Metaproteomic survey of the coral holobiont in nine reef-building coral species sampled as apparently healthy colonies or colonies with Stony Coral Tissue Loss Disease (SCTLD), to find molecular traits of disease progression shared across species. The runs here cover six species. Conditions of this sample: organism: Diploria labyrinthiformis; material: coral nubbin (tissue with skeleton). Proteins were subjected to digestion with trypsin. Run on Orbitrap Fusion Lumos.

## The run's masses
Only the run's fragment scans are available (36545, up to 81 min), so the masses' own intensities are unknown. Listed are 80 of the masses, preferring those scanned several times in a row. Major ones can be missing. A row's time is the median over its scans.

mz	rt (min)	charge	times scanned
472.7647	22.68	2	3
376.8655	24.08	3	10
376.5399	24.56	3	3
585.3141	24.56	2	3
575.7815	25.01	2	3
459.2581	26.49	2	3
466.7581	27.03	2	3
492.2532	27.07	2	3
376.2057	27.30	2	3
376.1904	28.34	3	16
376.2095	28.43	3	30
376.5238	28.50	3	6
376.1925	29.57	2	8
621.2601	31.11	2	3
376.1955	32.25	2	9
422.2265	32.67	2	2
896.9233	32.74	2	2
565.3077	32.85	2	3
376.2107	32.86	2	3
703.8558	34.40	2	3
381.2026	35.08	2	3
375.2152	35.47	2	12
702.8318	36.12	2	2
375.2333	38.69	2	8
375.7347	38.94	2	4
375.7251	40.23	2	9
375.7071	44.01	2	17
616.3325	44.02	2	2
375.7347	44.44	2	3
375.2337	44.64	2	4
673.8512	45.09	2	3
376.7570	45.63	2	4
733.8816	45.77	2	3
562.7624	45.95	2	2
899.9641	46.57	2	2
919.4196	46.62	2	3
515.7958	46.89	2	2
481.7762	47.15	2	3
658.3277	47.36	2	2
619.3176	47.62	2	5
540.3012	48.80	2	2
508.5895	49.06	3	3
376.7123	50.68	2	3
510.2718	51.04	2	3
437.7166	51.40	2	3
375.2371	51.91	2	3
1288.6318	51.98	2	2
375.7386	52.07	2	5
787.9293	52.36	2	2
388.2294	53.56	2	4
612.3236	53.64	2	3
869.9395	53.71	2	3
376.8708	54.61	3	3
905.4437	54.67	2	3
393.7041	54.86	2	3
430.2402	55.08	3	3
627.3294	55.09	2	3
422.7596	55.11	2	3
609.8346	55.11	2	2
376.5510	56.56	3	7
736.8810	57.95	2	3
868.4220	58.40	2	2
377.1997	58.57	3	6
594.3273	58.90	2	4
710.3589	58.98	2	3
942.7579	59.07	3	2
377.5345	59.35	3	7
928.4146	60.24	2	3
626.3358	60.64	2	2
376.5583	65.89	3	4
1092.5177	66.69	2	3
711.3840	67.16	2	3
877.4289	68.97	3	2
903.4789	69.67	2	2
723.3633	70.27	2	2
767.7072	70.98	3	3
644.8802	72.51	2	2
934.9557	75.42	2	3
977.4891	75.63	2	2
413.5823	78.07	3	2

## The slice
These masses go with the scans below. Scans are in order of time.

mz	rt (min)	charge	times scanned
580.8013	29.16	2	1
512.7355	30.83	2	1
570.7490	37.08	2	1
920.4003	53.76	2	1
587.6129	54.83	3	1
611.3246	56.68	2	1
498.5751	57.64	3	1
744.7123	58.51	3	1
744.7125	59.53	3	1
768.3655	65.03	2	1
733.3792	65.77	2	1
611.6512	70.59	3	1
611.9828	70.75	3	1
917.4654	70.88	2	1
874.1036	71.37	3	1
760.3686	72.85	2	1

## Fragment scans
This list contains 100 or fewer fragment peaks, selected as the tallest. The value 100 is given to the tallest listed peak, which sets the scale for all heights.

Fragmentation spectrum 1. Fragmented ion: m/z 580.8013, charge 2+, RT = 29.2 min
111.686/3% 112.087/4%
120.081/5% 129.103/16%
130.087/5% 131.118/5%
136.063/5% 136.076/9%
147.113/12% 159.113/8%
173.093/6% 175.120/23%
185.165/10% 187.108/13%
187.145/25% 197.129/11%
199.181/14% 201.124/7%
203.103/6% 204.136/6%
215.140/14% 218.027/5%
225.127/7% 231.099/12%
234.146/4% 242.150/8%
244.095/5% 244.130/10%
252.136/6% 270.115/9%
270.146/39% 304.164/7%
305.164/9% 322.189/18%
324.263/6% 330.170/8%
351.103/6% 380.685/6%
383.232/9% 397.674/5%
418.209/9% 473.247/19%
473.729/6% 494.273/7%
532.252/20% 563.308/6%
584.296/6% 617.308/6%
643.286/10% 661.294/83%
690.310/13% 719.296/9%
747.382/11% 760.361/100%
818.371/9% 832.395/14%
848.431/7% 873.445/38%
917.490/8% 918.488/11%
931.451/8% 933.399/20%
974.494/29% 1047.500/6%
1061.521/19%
Possible sequences:
#1 VSTLVENNER: 0.99
Ion assignments: 175.120 y1 +R; 304.164 y2 +E; 418.209 y3 +N; 532.252 y4 +N; 661.294 y5 +E; 760.361 y6 +V; 380.685 y6^2; 873.445 y7 +L; 974.494 y8 +T; 1061.521 y9 +S; 187.108 b2 +VS; 643.286 y5-18; 270.146 b3-18; 383.232 b4-18; 159.113 a2; 187.145 int(TL-28); 197.129 int(TL-18); 215.140 int(TL); 244.095 int(EN); 112.087 R-17 immonium

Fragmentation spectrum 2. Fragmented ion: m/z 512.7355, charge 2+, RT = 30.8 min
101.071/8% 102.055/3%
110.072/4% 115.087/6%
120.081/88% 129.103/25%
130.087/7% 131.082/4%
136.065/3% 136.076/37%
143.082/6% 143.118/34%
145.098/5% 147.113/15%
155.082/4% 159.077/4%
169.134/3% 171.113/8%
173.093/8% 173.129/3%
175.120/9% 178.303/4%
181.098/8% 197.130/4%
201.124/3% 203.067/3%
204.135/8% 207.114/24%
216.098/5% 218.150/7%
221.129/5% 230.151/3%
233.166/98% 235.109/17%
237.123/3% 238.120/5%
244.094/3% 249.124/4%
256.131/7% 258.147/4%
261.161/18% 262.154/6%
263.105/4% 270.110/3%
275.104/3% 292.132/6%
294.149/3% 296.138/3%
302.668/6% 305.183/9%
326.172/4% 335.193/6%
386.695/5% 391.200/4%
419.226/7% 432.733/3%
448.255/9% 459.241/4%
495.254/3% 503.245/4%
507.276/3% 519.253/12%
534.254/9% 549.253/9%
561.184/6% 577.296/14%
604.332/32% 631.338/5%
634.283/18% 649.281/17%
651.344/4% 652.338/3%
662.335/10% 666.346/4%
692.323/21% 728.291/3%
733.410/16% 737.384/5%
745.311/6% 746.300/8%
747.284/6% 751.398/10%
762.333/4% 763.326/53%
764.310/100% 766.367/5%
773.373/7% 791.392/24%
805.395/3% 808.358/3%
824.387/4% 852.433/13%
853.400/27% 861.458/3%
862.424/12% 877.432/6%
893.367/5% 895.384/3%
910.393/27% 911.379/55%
Possible sequences:
#1 LFDDDNTGK: 0.99
Ion assignments: 147.113 y1 +K; 204.135 y2 +G; 305.183 y3 +T; 419.226 y4 +N; 534.254 y5 +D; 649.281 y6 +D; 764.310 y7 +D; 911.379 y8 +F; 261.161 b2 +LF; 129.103 y1-18; 130.087 y1-17; 746.300 y7-18; 747.284 y7-17; 893.367 y8-18; 233.166 a2; 120.081 F immonium

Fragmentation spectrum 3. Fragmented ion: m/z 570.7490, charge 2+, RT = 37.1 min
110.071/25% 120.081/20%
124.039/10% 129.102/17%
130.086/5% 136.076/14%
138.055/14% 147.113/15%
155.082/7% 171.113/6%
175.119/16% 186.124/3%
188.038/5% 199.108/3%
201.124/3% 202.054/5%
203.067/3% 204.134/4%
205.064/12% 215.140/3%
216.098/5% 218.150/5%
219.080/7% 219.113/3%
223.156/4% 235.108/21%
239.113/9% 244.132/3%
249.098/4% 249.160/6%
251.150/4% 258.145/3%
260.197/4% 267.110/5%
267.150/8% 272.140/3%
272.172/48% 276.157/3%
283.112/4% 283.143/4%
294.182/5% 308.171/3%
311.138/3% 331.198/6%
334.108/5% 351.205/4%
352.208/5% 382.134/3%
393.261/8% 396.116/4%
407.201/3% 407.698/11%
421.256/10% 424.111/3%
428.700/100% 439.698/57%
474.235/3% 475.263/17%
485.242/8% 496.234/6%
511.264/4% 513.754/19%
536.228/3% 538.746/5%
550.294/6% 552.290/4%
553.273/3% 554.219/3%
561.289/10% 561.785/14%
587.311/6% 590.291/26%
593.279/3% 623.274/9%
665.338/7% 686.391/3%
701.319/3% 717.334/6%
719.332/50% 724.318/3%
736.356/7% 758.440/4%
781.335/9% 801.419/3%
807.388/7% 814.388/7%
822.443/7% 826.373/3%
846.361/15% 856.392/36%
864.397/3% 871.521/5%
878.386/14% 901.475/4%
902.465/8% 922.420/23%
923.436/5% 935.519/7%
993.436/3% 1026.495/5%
Possible sequences:
#1 AM(ox)DALSEMEK: 0.90
Ion assignments: 147.113 y1 +K; 276.157 y2 +E; 407.201 y3 +M; 623.274 y5 +SE; 736.356 y6 +L; 807.388 y7 +A; 922.420 y8 +D; 219.080 b2 +AM(ox); 334.108 b3 +D; 129.102 y1-18; 130.086 y1-17; 258.145 y2-18; 719.332 y6-17; 155.082 b2-64

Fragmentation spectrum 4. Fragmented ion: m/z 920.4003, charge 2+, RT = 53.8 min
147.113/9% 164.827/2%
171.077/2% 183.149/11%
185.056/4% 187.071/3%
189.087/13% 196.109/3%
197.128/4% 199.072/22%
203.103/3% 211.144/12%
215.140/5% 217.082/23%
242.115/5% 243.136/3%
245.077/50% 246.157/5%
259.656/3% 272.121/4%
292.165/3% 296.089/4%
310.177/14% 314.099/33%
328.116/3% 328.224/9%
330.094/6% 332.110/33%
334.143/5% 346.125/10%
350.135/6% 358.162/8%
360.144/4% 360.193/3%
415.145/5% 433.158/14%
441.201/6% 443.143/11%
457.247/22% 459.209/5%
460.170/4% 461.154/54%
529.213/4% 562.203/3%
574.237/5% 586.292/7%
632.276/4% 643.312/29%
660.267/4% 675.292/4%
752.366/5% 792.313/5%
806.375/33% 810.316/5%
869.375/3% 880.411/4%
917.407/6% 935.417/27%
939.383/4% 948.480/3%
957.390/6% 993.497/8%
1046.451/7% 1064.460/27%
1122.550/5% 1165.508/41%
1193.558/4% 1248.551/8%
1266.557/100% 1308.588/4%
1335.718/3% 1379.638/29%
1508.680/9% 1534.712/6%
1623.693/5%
Possible sequences:
#1 N(deam)TDEITSEEYAEFYK: 0.98
Ion assignments: 147.113 y1 +K; 310.177 y2 +Y; 457.247 y3 +F; 586.292 y4 +E; 1165.508 y9; 1266.557 y10 +T; 1379.638 y11 +I; 1508.680 y12 +E; 1623.693 y13 +D; 217.082 b2 +N(deam)T; 332.110 b3 +D; 461.154 b4 +E; 574.237 b5 +I; 675.292 b6 +T; 292.165 y2-18; 1248.551 y10-18; 199.072 b2-18; 314.099 b3-18; 443.143 b4-18; 189.087 a2; 433.158 a4; 197.128 int(IT-18); 215.140 int(IT); 243.136 int(EI); 245.077 int(DE); 328.116 int(TDE-18); 346.125 int(TDE); 358.162 int(DEI); 459.209 int(TDEI)

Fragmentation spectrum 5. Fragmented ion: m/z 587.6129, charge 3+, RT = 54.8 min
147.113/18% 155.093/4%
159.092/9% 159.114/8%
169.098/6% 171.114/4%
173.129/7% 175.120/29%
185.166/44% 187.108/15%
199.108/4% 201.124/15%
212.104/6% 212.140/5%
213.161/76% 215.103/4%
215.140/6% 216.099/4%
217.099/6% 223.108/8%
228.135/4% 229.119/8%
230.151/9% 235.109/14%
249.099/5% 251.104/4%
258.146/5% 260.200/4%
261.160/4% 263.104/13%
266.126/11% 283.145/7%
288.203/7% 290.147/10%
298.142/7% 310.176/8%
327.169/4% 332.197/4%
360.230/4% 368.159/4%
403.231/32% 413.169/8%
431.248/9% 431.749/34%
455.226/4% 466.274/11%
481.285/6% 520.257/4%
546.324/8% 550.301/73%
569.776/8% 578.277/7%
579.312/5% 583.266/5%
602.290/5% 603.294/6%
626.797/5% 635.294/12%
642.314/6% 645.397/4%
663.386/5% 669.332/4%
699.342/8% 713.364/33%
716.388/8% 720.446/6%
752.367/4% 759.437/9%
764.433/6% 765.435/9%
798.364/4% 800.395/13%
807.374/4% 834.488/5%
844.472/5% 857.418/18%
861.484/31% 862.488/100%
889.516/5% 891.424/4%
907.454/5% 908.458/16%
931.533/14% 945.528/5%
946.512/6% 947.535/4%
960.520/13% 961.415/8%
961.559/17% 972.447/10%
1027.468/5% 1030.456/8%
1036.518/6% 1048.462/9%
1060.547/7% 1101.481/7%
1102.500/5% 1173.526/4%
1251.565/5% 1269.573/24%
Possible sequences:
#1 FDTKPAEDGSYFIDR: 0.99
Ion assignments: 175.120 y1 +R; 290.147 y2 +D; 403.231 y3 +I; 550.301 y4 +F; 713.364 y5 +Y; 800.395 y6 +S; 857.418 y7 +G; 972.447 y8 +D; 1101.481 y9 +E; 1269.573 y11 +PA; 635.294 y11^2; 699.342 y12^2 +K; 807.374 y14^2 +DT; 263.104 b2 +FD; 1048.462 b10; 1251.565 y11-18; 1030.456 b10-18; 235.109 a2; 298.142 int(PAE); 413.169 int(PAED)

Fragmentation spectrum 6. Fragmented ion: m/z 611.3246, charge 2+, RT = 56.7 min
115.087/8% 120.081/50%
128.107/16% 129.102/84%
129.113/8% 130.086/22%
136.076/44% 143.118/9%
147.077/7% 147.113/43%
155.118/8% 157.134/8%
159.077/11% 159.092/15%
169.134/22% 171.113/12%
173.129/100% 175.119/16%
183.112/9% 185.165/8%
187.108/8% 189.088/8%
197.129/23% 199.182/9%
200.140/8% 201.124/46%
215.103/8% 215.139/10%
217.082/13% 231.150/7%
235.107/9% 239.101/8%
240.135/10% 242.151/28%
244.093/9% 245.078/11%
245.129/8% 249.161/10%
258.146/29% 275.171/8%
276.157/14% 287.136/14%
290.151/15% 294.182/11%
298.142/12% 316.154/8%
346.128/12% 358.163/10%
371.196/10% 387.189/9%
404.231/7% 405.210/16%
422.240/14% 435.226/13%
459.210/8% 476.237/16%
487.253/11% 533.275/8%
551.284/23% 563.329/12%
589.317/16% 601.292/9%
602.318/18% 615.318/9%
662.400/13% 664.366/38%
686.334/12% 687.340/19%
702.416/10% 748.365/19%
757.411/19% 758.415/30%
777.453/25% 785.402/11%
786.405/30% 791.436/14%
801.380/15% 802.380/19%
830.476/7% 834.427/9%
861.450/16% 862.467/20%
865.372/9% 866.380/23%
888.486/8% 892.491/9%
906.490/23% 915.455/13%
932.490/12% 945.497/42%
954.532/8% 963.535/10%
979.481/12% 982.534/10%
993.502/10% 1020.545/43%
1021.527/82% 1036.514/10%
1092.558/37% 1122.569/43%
Possible sequences:
#1 VTN(deam)ELLEQFK: 0.99
Ion assignments: 147.113 y1 +K; 294.182 y2 +F; 422.240 y3 +Q; 551.284 y4 +E; 664.366 y5 +L; 777.453 y6 +L; 906.490 y7 +E; 1021.527 y8 +N(deam); 1122.569 y9 +T; 201.124 b2 +VT; 316.154 b3 +N(deam); 129.102 y1-18; 130.086 y1-17; 404.231 y3-18; 405.210 y3-17; 533.275 y4-18; 888.486 y7-18; 183.112 b2-18; 298.142 b3-18; 173.129 a2; 602.318 p-18^2; 346.128 int(TN(deam)E); 358.163 int(N(deam)EL); 371.196 int(LEQ); 459.210 int(TN(deam)EL); 120.081 F immonium

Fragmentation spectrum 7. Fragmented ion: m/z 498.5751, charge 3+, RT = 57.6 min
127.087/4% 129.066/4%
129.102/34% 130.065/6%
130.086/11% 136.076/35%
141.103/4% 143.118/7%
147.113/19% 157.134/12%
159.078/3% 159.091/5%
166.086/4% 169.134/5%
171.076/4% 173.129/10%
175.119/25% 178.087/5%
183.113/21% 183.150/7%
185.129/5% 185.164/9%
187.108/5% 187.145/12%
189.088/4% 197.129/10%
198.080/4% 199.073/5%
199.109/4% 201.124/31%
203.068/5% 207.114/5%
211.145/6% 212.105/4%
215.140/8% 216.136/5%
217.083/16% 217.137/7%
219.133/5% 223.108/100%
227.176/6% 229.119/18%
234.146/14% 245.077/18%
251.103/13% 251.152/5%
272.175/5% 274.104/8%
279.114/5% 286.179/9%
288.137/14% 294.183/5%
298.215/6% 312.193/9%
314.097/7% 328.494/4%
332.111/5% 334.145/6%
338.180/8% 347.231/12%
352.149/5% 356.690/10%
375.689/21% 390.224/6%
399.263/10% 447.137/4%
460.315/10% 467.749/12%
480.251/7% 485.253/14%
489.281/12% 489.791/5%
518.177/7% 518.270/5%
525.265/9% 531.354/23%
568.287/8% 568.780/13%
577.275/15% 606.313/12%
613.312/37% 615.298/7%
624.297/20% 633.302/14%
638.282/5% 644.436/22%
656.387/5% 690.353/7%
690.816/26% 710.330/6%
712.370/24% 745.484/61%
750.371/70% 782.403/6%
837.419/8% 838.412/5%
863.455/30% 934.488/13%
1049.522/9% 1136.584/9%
Possible sequences:
#1 LDESN(deam)ALHQFYR: 0.99
Ion assignments: 175.119 y1 +R; 338.180 y2 +Y; 485.253 y3 +F; 613.312 y4 +Q; 750.371 y5 +H; 375.689 y5^2; 863.455 y6 +L; 934.488 y7 +A; 467.749 y7^2; 1049.522 y8 +N(deam); 525.265 y8^2; 568.780 y9^2 +S; 633.302 y10^2 +E; 690.816 y11^2 +D; 229.119 b2 +LD; 624.297 y10-18^2; 201.124 a2; 274.104 int(SN(deam)A); 314.097 int(DES-18); 332.111 int(DES); 447.137 int(DESN(deam)); 136.076 Y immonium

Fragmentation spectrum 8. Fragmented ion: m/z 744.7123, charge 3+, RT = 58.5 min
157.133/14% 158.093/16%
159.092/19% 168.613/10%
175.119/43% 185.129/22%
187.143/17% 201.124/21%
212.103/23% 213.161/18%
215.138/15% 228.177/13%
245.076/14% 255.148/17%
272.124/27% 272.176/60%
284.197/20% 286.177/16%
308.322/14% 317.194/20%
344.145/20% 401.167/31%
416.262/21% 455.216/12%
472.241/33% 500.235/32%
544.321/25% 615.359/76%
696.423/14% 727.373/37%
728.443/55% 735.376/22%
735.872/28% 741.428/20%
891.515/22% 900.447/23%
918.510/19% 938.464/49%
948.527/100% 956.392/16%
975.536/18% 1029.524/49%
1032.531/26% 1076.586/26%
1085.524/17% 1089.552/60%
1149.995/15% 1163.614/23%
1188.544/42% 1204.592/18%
Possible sequences:
#1 IKDDPASPNMSQGYLAQVAAR: 0.99
Ion assignments: 175.119 y1 +R; 317.194 y3 +AA; 416.262 y4 +V; 544.321 y5 +Q; 615.359 y6 +A; 728.443 y7 +L; 891.515 y8 +Y; 948.527 y9 +G; 1076.586 y10 +Q; 1163.614 y11 +S; 472.241 b4; 938.464 b9; 158.093 y1-17; 455.216 b4-17; 157.133 int(LA-28); 185.129 int(LA); 212.103 int(PN)

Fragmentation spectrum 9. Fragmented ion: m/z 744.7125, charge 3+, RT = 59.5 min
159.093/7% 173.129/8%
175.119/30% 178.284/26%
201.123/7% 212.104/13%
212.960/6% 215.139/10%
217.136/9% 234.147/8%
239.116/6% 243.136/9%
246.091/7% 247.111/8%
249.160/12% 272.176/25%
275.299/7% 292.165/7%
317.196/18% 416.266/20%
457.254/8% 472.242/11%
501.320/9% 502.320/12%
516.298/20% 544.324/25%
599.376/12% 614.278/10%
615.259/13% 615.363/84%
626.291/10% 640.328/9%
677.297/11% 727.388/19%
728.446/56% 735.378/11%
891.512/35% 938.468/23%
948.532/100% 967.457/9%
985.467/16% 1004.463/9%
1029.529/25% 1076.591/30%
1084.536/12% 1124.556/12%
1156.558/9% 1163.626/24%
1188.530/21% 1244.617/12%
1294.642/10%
The same precursor as scan 8. Shared peaks include scan 8's y4, y5, y6, y7, y8, y9, y10 and y11.
Possible sequences:
#1 IKDDPASPNMSQGYLAQVAAR: 0.99
Ion assignments: 175.119 y1 +R; 317.196 y3 +AA; 416.266 y4 +V; 544.324 y5 +Q; 615.363 y6 +A; 728.446 y7 +L; 891.512 y8 +Y; 948.532 y9 +G; 1076.591 y10 +Q; 1163.626 y11 +S; 472.242 b4; 640.328 b6 +PA; 938.468 b9 +SPN; 985.467 b19-17^2; 212.104 int(PN); 246.091 int(NM); 615.259 int(PNMSQG)

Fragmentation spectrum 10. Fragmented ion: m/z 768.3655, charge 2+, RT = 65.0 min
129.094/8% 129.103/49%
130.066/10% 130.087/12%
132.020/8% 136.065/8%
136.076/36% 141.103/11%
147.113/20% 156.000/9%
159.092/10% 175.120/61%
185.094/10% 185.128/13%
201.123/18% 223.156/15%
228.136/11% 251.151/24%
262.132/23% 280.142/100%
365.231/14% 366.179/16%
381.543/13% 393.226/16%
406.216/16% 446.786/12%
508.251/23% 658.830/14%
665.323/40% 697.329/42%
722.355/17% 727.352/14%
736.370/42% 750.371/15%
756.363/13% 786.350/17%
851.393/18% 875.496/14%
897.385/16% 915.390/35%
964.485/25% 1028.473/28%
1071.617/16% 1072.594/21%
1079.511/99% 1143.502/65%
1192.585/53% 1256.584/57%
Possible sequences:
#1 AAHLDIETFTM(ox)DR: 0.99
Ion assignments: 175.120 y1 +R; 786.350 y6; 915.390 y7 +E; 1028.473 y8 +I; 1143.502 y9 +D; 1256.584 y10 +L; 697.329 y11^2 +H; 280.142 b3 +AAH; 393.226 b4 +L; 508.251 b5 +D; 750.371 b7 +IE; 851.393 y7-64; 897.385 y7-18; 1192.585 y10-64; 665.323 y11-64^2; 262.132 b3-18; 365.231 a4; 736.370 p-64^2; 223.156 int(HL-28); 251.151 int(HL); 366.179 int(HLD)

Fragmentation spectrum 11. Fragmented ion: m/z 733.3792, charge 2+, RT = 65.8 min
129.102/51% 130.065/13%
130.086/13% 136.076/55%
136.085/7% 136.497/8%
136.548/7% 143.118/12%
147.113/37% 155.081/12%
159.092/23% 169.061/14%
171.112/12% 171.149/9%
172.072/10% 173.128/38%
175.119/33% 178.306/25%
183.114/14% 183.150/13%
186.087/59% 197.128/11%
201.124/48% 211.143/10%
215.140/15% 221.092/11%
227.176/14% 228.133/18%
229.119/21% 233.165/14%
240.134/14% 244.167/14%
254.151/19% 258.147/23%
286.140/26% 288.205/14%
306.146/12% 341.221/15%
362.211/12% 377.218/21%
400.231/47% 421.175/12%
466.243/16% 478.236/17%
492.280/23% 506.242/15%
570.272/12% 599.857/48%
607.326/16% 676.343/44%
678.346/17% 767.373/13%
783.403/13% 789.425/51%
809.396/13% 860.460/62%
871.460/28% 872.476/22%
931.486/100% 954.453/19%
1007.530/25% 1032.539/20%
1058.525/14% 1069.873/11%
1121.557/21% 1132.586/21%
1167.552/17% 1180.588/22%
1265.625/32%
Possible sequences:
#1 SLGSNFAIFEPGAR: 0.99
Ion assignments: 175.119 y1 +R; 400.231 y4 +PGA; 676.343 y6 +FE; 789.425 y7 +I; 860.460 y8 +A; 1007.530 y9 +F; 1265.625 y12 +GSN; 201.124 b2 +SL; 258.147 b3 +G; 183.114 b2-18; 240.134 b3-18; 173.128 a2

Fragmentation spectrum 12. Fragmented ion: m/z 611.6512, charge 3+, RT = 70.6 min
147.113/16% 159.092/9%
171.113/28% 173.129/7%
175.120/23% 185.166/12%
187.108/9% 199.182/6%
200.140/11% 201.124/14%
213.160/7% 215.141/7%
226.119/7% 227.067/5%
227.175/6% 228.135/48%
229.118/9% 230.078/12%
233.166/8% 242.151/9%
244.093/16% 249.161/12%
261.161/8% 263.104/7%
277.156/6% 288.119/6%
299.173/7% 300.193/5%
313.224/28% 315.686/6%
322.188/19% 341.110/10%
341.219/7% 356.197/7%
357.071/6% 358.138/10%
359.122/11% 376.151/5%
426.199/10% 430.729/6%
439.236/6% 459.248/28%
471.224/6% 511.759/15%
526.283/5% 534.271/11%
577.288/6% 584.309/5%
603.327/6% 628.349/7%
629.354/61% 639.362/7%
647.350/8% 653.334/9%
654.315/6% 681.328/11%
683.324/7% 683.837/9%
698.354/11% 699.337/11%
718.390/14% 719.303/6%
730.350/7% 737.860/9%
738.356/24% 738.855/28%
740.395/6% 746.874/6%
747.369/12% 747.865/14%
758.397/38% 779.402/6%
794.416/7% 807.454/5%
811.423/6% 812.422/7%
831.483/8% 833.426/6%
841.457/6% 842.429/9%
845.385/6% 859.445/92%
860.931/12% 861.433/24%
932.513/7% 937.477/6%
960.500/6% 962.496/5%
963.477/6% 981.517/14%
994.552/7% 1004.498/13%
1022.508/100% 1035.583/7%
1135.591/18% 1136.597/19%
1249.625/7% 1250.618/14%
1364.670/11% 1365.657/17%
Possible sequences:
#1 IGGIQDNIYTEGLHFR: 0.99
Ion assignments: 175.120 y1 +R; 322.188 y2 +F; 459.248 y3 +H; 629.354 y5 +GL; 758.397 y6 +E; 859.445 y7 +T; 1022.508 y8 +Y; 511.759 y8^2; 1135.591 y9 +I; 1249.625 y10 +N; 1364.670 y11 +D; 171.113 b2 +IG; 228.135 b3 +G; 341.219 b4 +I; 584.309 b6 +QD; 698.354 b7 +N; 1004.498 y8-18; 737.860 y12-18^2; 738.356 y12-17^2; 681.328 b7-17; 747.369 b14-18^2; 747.865 b14-17^2; 200.140 a3; 313.224 a4; 230.078 int(DN); 242.151 int(IQ); 244.093 int(QD); 249.161 int(IY-28); 277.156 int(IY); 288.119 int(TEG); 299.173 int(GIQ); 356.197 int(GGIQ); 358.138 int(QDN); 471.224 int(IQDN); 738.855 y12-17^2 13C; 1136.597 y9 13C

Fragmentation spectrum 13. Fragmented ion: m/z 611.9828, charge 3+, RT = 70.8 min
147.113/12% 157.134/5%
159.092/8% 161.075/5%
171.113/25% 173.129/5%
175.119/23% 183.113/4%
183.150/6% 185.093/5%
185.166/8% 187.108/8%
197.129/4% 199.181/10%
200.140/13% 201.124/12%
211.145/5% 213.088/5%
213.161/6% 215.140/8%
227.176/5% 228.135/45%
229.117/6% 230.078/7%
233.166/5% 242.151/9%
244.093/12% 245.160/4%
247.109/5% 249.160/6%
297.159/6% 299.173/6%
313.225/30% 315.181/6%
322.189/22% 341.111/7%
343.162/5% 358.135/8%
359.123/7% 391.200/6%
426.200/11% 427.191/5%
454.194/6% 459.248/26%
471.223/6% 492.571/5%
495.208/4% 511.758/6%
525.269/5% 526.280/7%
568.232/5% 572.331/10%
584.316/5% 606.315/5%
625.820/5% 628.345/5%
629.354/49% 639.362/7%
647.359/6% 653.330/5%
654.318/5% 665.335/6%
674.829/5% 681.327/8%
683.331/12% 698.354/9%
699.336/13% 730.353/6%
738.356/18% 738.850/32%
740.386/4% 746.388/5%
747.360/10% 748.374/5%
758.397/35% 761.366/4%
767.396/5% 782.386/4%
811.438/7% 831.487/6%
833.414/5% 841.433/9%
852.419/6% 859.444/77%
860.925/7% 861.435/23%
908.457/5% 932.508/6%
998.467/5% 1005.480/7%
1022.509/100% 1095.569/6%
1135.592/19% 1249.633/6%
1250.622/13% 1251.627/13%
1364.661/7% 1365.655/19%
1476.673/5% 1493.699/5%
Relative to scan 12, the neutral mass is about 0.99 Da heavier. Shared peaks include scan 12's y2, y3, y5, y6, y7, y8, y8^2 and y9. Moved by the same mass: scan 12's b7 to 699.336, y10 to 1250.622, y11 to 1365.655.
Possible sequences:
#1 IGGIQDN(deam)IYTEGLHFR: 0.99
Ion assignments: 175.119 y1 +R; 322.189 y2 +F; 459.248 y3 +H; 572.331 y4 +L; 629.354 y5 +G; 315.181 y5^2; 758.397 y6 +E; 859.444 y7 +T; 1022.509 y8 +Y; 511.758 y8^2; 1135.592 y9 +I; 1250.622 y10 +N(deam); 625.820 y10^2; 1365.655 y11 +D; 683.331 y11^2; 1493.699 y12 +Q; 747.360 y12^2; 860.925 y15^2 +GGI; 171.113 b2 +IG; 228.135 b3 +G; 699.336 b7; 740.386 y6-18; 841.433 y7-18; 1005.480 y8-17; 1476.673 y12-17; 738.356 y12-18^2; 738.850 y12-17^2; 681.327 b7-18; 200.140 a3; 201.124 int(N(deam)I-28); 229.117 int(N(deam)I); 242.151 int(IQ); 244.093 int(QD); 299.173 int(GIQ); 359.123 int(QDN(deam)); 1251.627 y10 13C

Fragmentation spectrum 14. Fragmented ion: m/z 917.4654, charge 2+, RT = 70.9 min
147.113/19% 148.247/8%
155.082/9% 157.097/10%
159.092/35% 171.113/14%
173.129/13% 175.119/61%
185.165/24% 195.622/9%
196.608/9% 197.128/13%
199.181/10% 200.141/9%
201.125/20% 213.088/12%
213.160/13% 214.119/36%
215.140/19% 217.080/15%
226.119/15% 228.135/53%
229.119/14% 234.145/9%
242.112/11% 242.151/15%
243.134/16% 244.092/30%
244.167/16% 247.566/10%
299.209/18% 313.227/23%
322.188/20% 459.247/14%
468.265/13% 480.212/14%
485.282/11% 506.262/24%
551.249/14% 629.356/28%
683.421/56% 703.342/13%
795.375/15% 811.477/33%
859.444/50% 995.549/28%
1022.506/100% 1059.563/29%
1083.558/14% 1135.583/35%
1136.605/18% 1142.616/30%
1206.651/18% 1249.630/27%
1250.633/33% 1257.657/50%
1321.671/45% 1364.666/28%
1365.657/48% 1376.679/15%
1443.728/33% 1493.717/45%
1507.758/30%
The same neutral mass as scan 13, in a different charge state and at about the same time. Recurring here: scan 13's y3, y5, y7, y8, y9, y10, y11 and y12.
Possible sequences:
#1 IGGIQDN(deam)IYTEGLHFR: 0.60
#2 IGGIQ(deam)DNIYTEGLHFR: 0.30
Ion assignments for the leading candidate: 175.119 y1 +R; 322.188 y2 +F; 459.247 y3 +H; 629.356 y5 +GL; 859.444 y7 +TE; 1022.506 y8 +Y; 1135.583 y9 +I; 1250.633 y10 +N(deam); 1365.657 y11 +D; 1493.717 y12 +Q; 171.113 b2 +IG; 228.135 b3 +G; 200.141 a3

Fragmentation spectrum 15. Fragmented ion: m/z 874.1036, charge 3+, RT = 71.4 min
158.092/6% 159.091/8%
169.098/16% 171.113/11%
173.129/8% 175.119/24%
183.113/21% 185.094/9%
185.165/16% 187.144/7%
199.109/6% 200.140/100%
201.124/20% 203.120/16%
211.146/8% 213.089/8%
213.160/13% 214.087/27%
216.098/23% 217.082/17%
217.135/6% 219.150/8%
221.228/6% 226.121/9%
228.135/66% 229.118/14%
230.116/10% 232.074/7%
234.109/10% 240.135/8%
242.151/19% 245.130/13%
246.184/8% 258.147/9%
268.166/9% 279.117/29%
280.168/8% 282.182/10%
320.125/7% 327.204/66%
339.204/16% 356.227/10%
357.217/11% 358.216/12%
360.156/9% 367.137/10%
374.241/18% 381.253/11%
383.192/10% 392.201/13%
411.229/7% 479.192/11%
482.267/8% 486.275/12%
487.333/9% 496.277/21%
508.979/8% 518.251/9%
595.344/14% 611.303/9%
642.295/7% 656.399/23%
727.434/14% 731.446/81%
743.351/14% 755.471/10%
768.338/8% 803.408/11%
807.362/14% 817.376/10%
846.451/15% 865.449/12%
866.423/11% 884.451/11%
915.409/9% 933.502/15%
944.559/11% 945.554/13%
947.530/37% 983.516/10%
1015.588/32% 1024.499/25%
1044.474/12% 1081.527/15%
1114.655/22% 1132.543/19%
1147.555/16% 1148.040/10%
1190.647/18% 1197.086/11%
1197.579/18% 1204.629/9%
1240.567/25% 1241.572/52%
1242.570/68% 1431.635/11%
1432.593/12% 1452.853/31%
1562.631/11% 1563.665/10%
Possible sequences:
#1 NLVMSGYSPEHDVSGISDPFIQVK via the M+1 peak: 0.90
Ion assignments: 246.184 y2 +VK; 374.241 y3 +Q; 731.446 y6 +PFI; 933.502 y8 +SD; 1190.647 y11 +SGI; 884.451 y16^2; 1081.527 y20^2; 228.135 b2 +NL; 327.204 b3 +V; 357.217 y3-17; 200.140 a2; 240.135 int(SGI-18); 258.147 int(SGI); 358.216 int(PFI); 360.156 int(DPF); 479.192 int(PEHD); 486.275 int(PFIQ)

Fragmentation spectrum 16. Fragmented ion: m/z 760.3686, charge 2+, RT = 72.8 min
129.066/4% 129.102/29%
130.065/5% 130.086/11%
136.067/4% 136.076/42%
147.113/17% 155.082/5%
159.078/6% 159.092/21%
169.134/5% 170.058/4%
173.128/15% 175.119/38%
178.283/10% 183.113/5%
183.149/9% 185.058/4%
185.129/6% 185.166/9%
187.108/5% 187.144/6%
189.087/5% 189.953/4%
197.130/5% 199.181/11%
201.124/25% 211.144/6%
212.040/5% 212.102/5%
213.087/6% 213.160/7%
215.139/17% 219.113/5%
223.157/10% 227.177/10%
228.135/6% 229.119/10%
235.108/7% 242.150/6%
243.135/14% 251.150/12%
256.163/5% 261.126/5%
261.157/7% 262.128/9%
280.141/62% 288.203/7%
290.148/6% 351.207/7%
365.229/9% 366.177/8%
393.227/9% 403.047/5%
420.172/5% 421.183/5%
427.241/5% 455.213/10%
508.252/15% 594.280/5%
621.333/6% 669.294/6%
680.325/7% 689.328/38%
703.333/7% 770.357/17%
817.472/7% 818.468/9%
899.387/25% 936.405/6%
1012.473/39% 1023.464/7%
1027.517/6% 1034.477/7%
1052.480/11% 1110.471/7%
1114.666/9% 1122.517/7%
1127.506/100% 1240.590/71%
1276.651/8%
Against scan 10, the neutral mass is about 15.99 Da lighter. Shared peaks include that scan's b3, b4, b5 and y1. Moved by the same mass: scan 10's y6 to 770.357, y7 to 899.387, y8 to 1012.473, y9 to 1127.506, y10 to 1240.590.
Possible sequences:
#1 AAHLDIETFTMDR: 0.99
Ion assignments: 175.119 y1 +R; 290.148 y2 +D; 421.183 y3 +M; 669.294 y5 +FT; 770.357 y6 +T; 899.387 y7 +E; 1012.473 y8 +I; 1127.506 y9 +D; 1240.590 y10 +L; 689.328 y11^2 +H; 280.141 b3 +AAH; 393.227 b4 +L; 508.252 b5 +D; 621.333 b6 +I; 1110.471 y9-17; 680.325 y11-18^2; 262.128 b3-18; 365.229 a4; 201.124 int(LD-28); 215.139 int(IE-28); 223.157 int(HL-28); 229.119 int(LD); 243.135 int(IE); 251.150 int(HL); 366.177 int(HLD)

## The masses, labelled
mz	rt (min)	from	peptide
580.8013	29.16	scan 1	VSTLVENNER
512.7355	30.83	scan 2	LFDDDNTGK
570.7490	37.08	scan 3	AM(ox)DALSEMEK
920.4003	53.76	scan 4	N(deam)TDEITSEEYAEFYK
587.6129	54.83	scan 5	FDTKPAEDGSYFIDR
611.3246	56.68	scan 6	VTN(deam)ELLEQFK
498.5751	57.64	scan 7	LDESN(deam)ALHQFYR
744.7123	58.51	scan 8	IKDDPASPNMSQGYLAQVAAR
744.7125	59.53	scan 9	IKDDPASPNMSQGYLAQVAAR
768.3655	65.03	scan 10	AAHLDIETFTM(ox)DR
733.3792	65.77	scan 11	SLGSNFAIFEPGAR
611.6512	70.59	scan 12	IGGIQDNIYTEGLHFR
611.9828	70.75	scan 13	IGGIQDN(deam)IYTEGLHFR
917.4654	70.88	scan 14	IGGIQDN(deam)IYTEGLHFR (site uncertain)
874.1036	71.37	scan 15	NLVMSGYSPEHDVSGISDPFIQVK via the M+1 peak
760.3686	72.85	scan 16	AAHLDIETFTMDR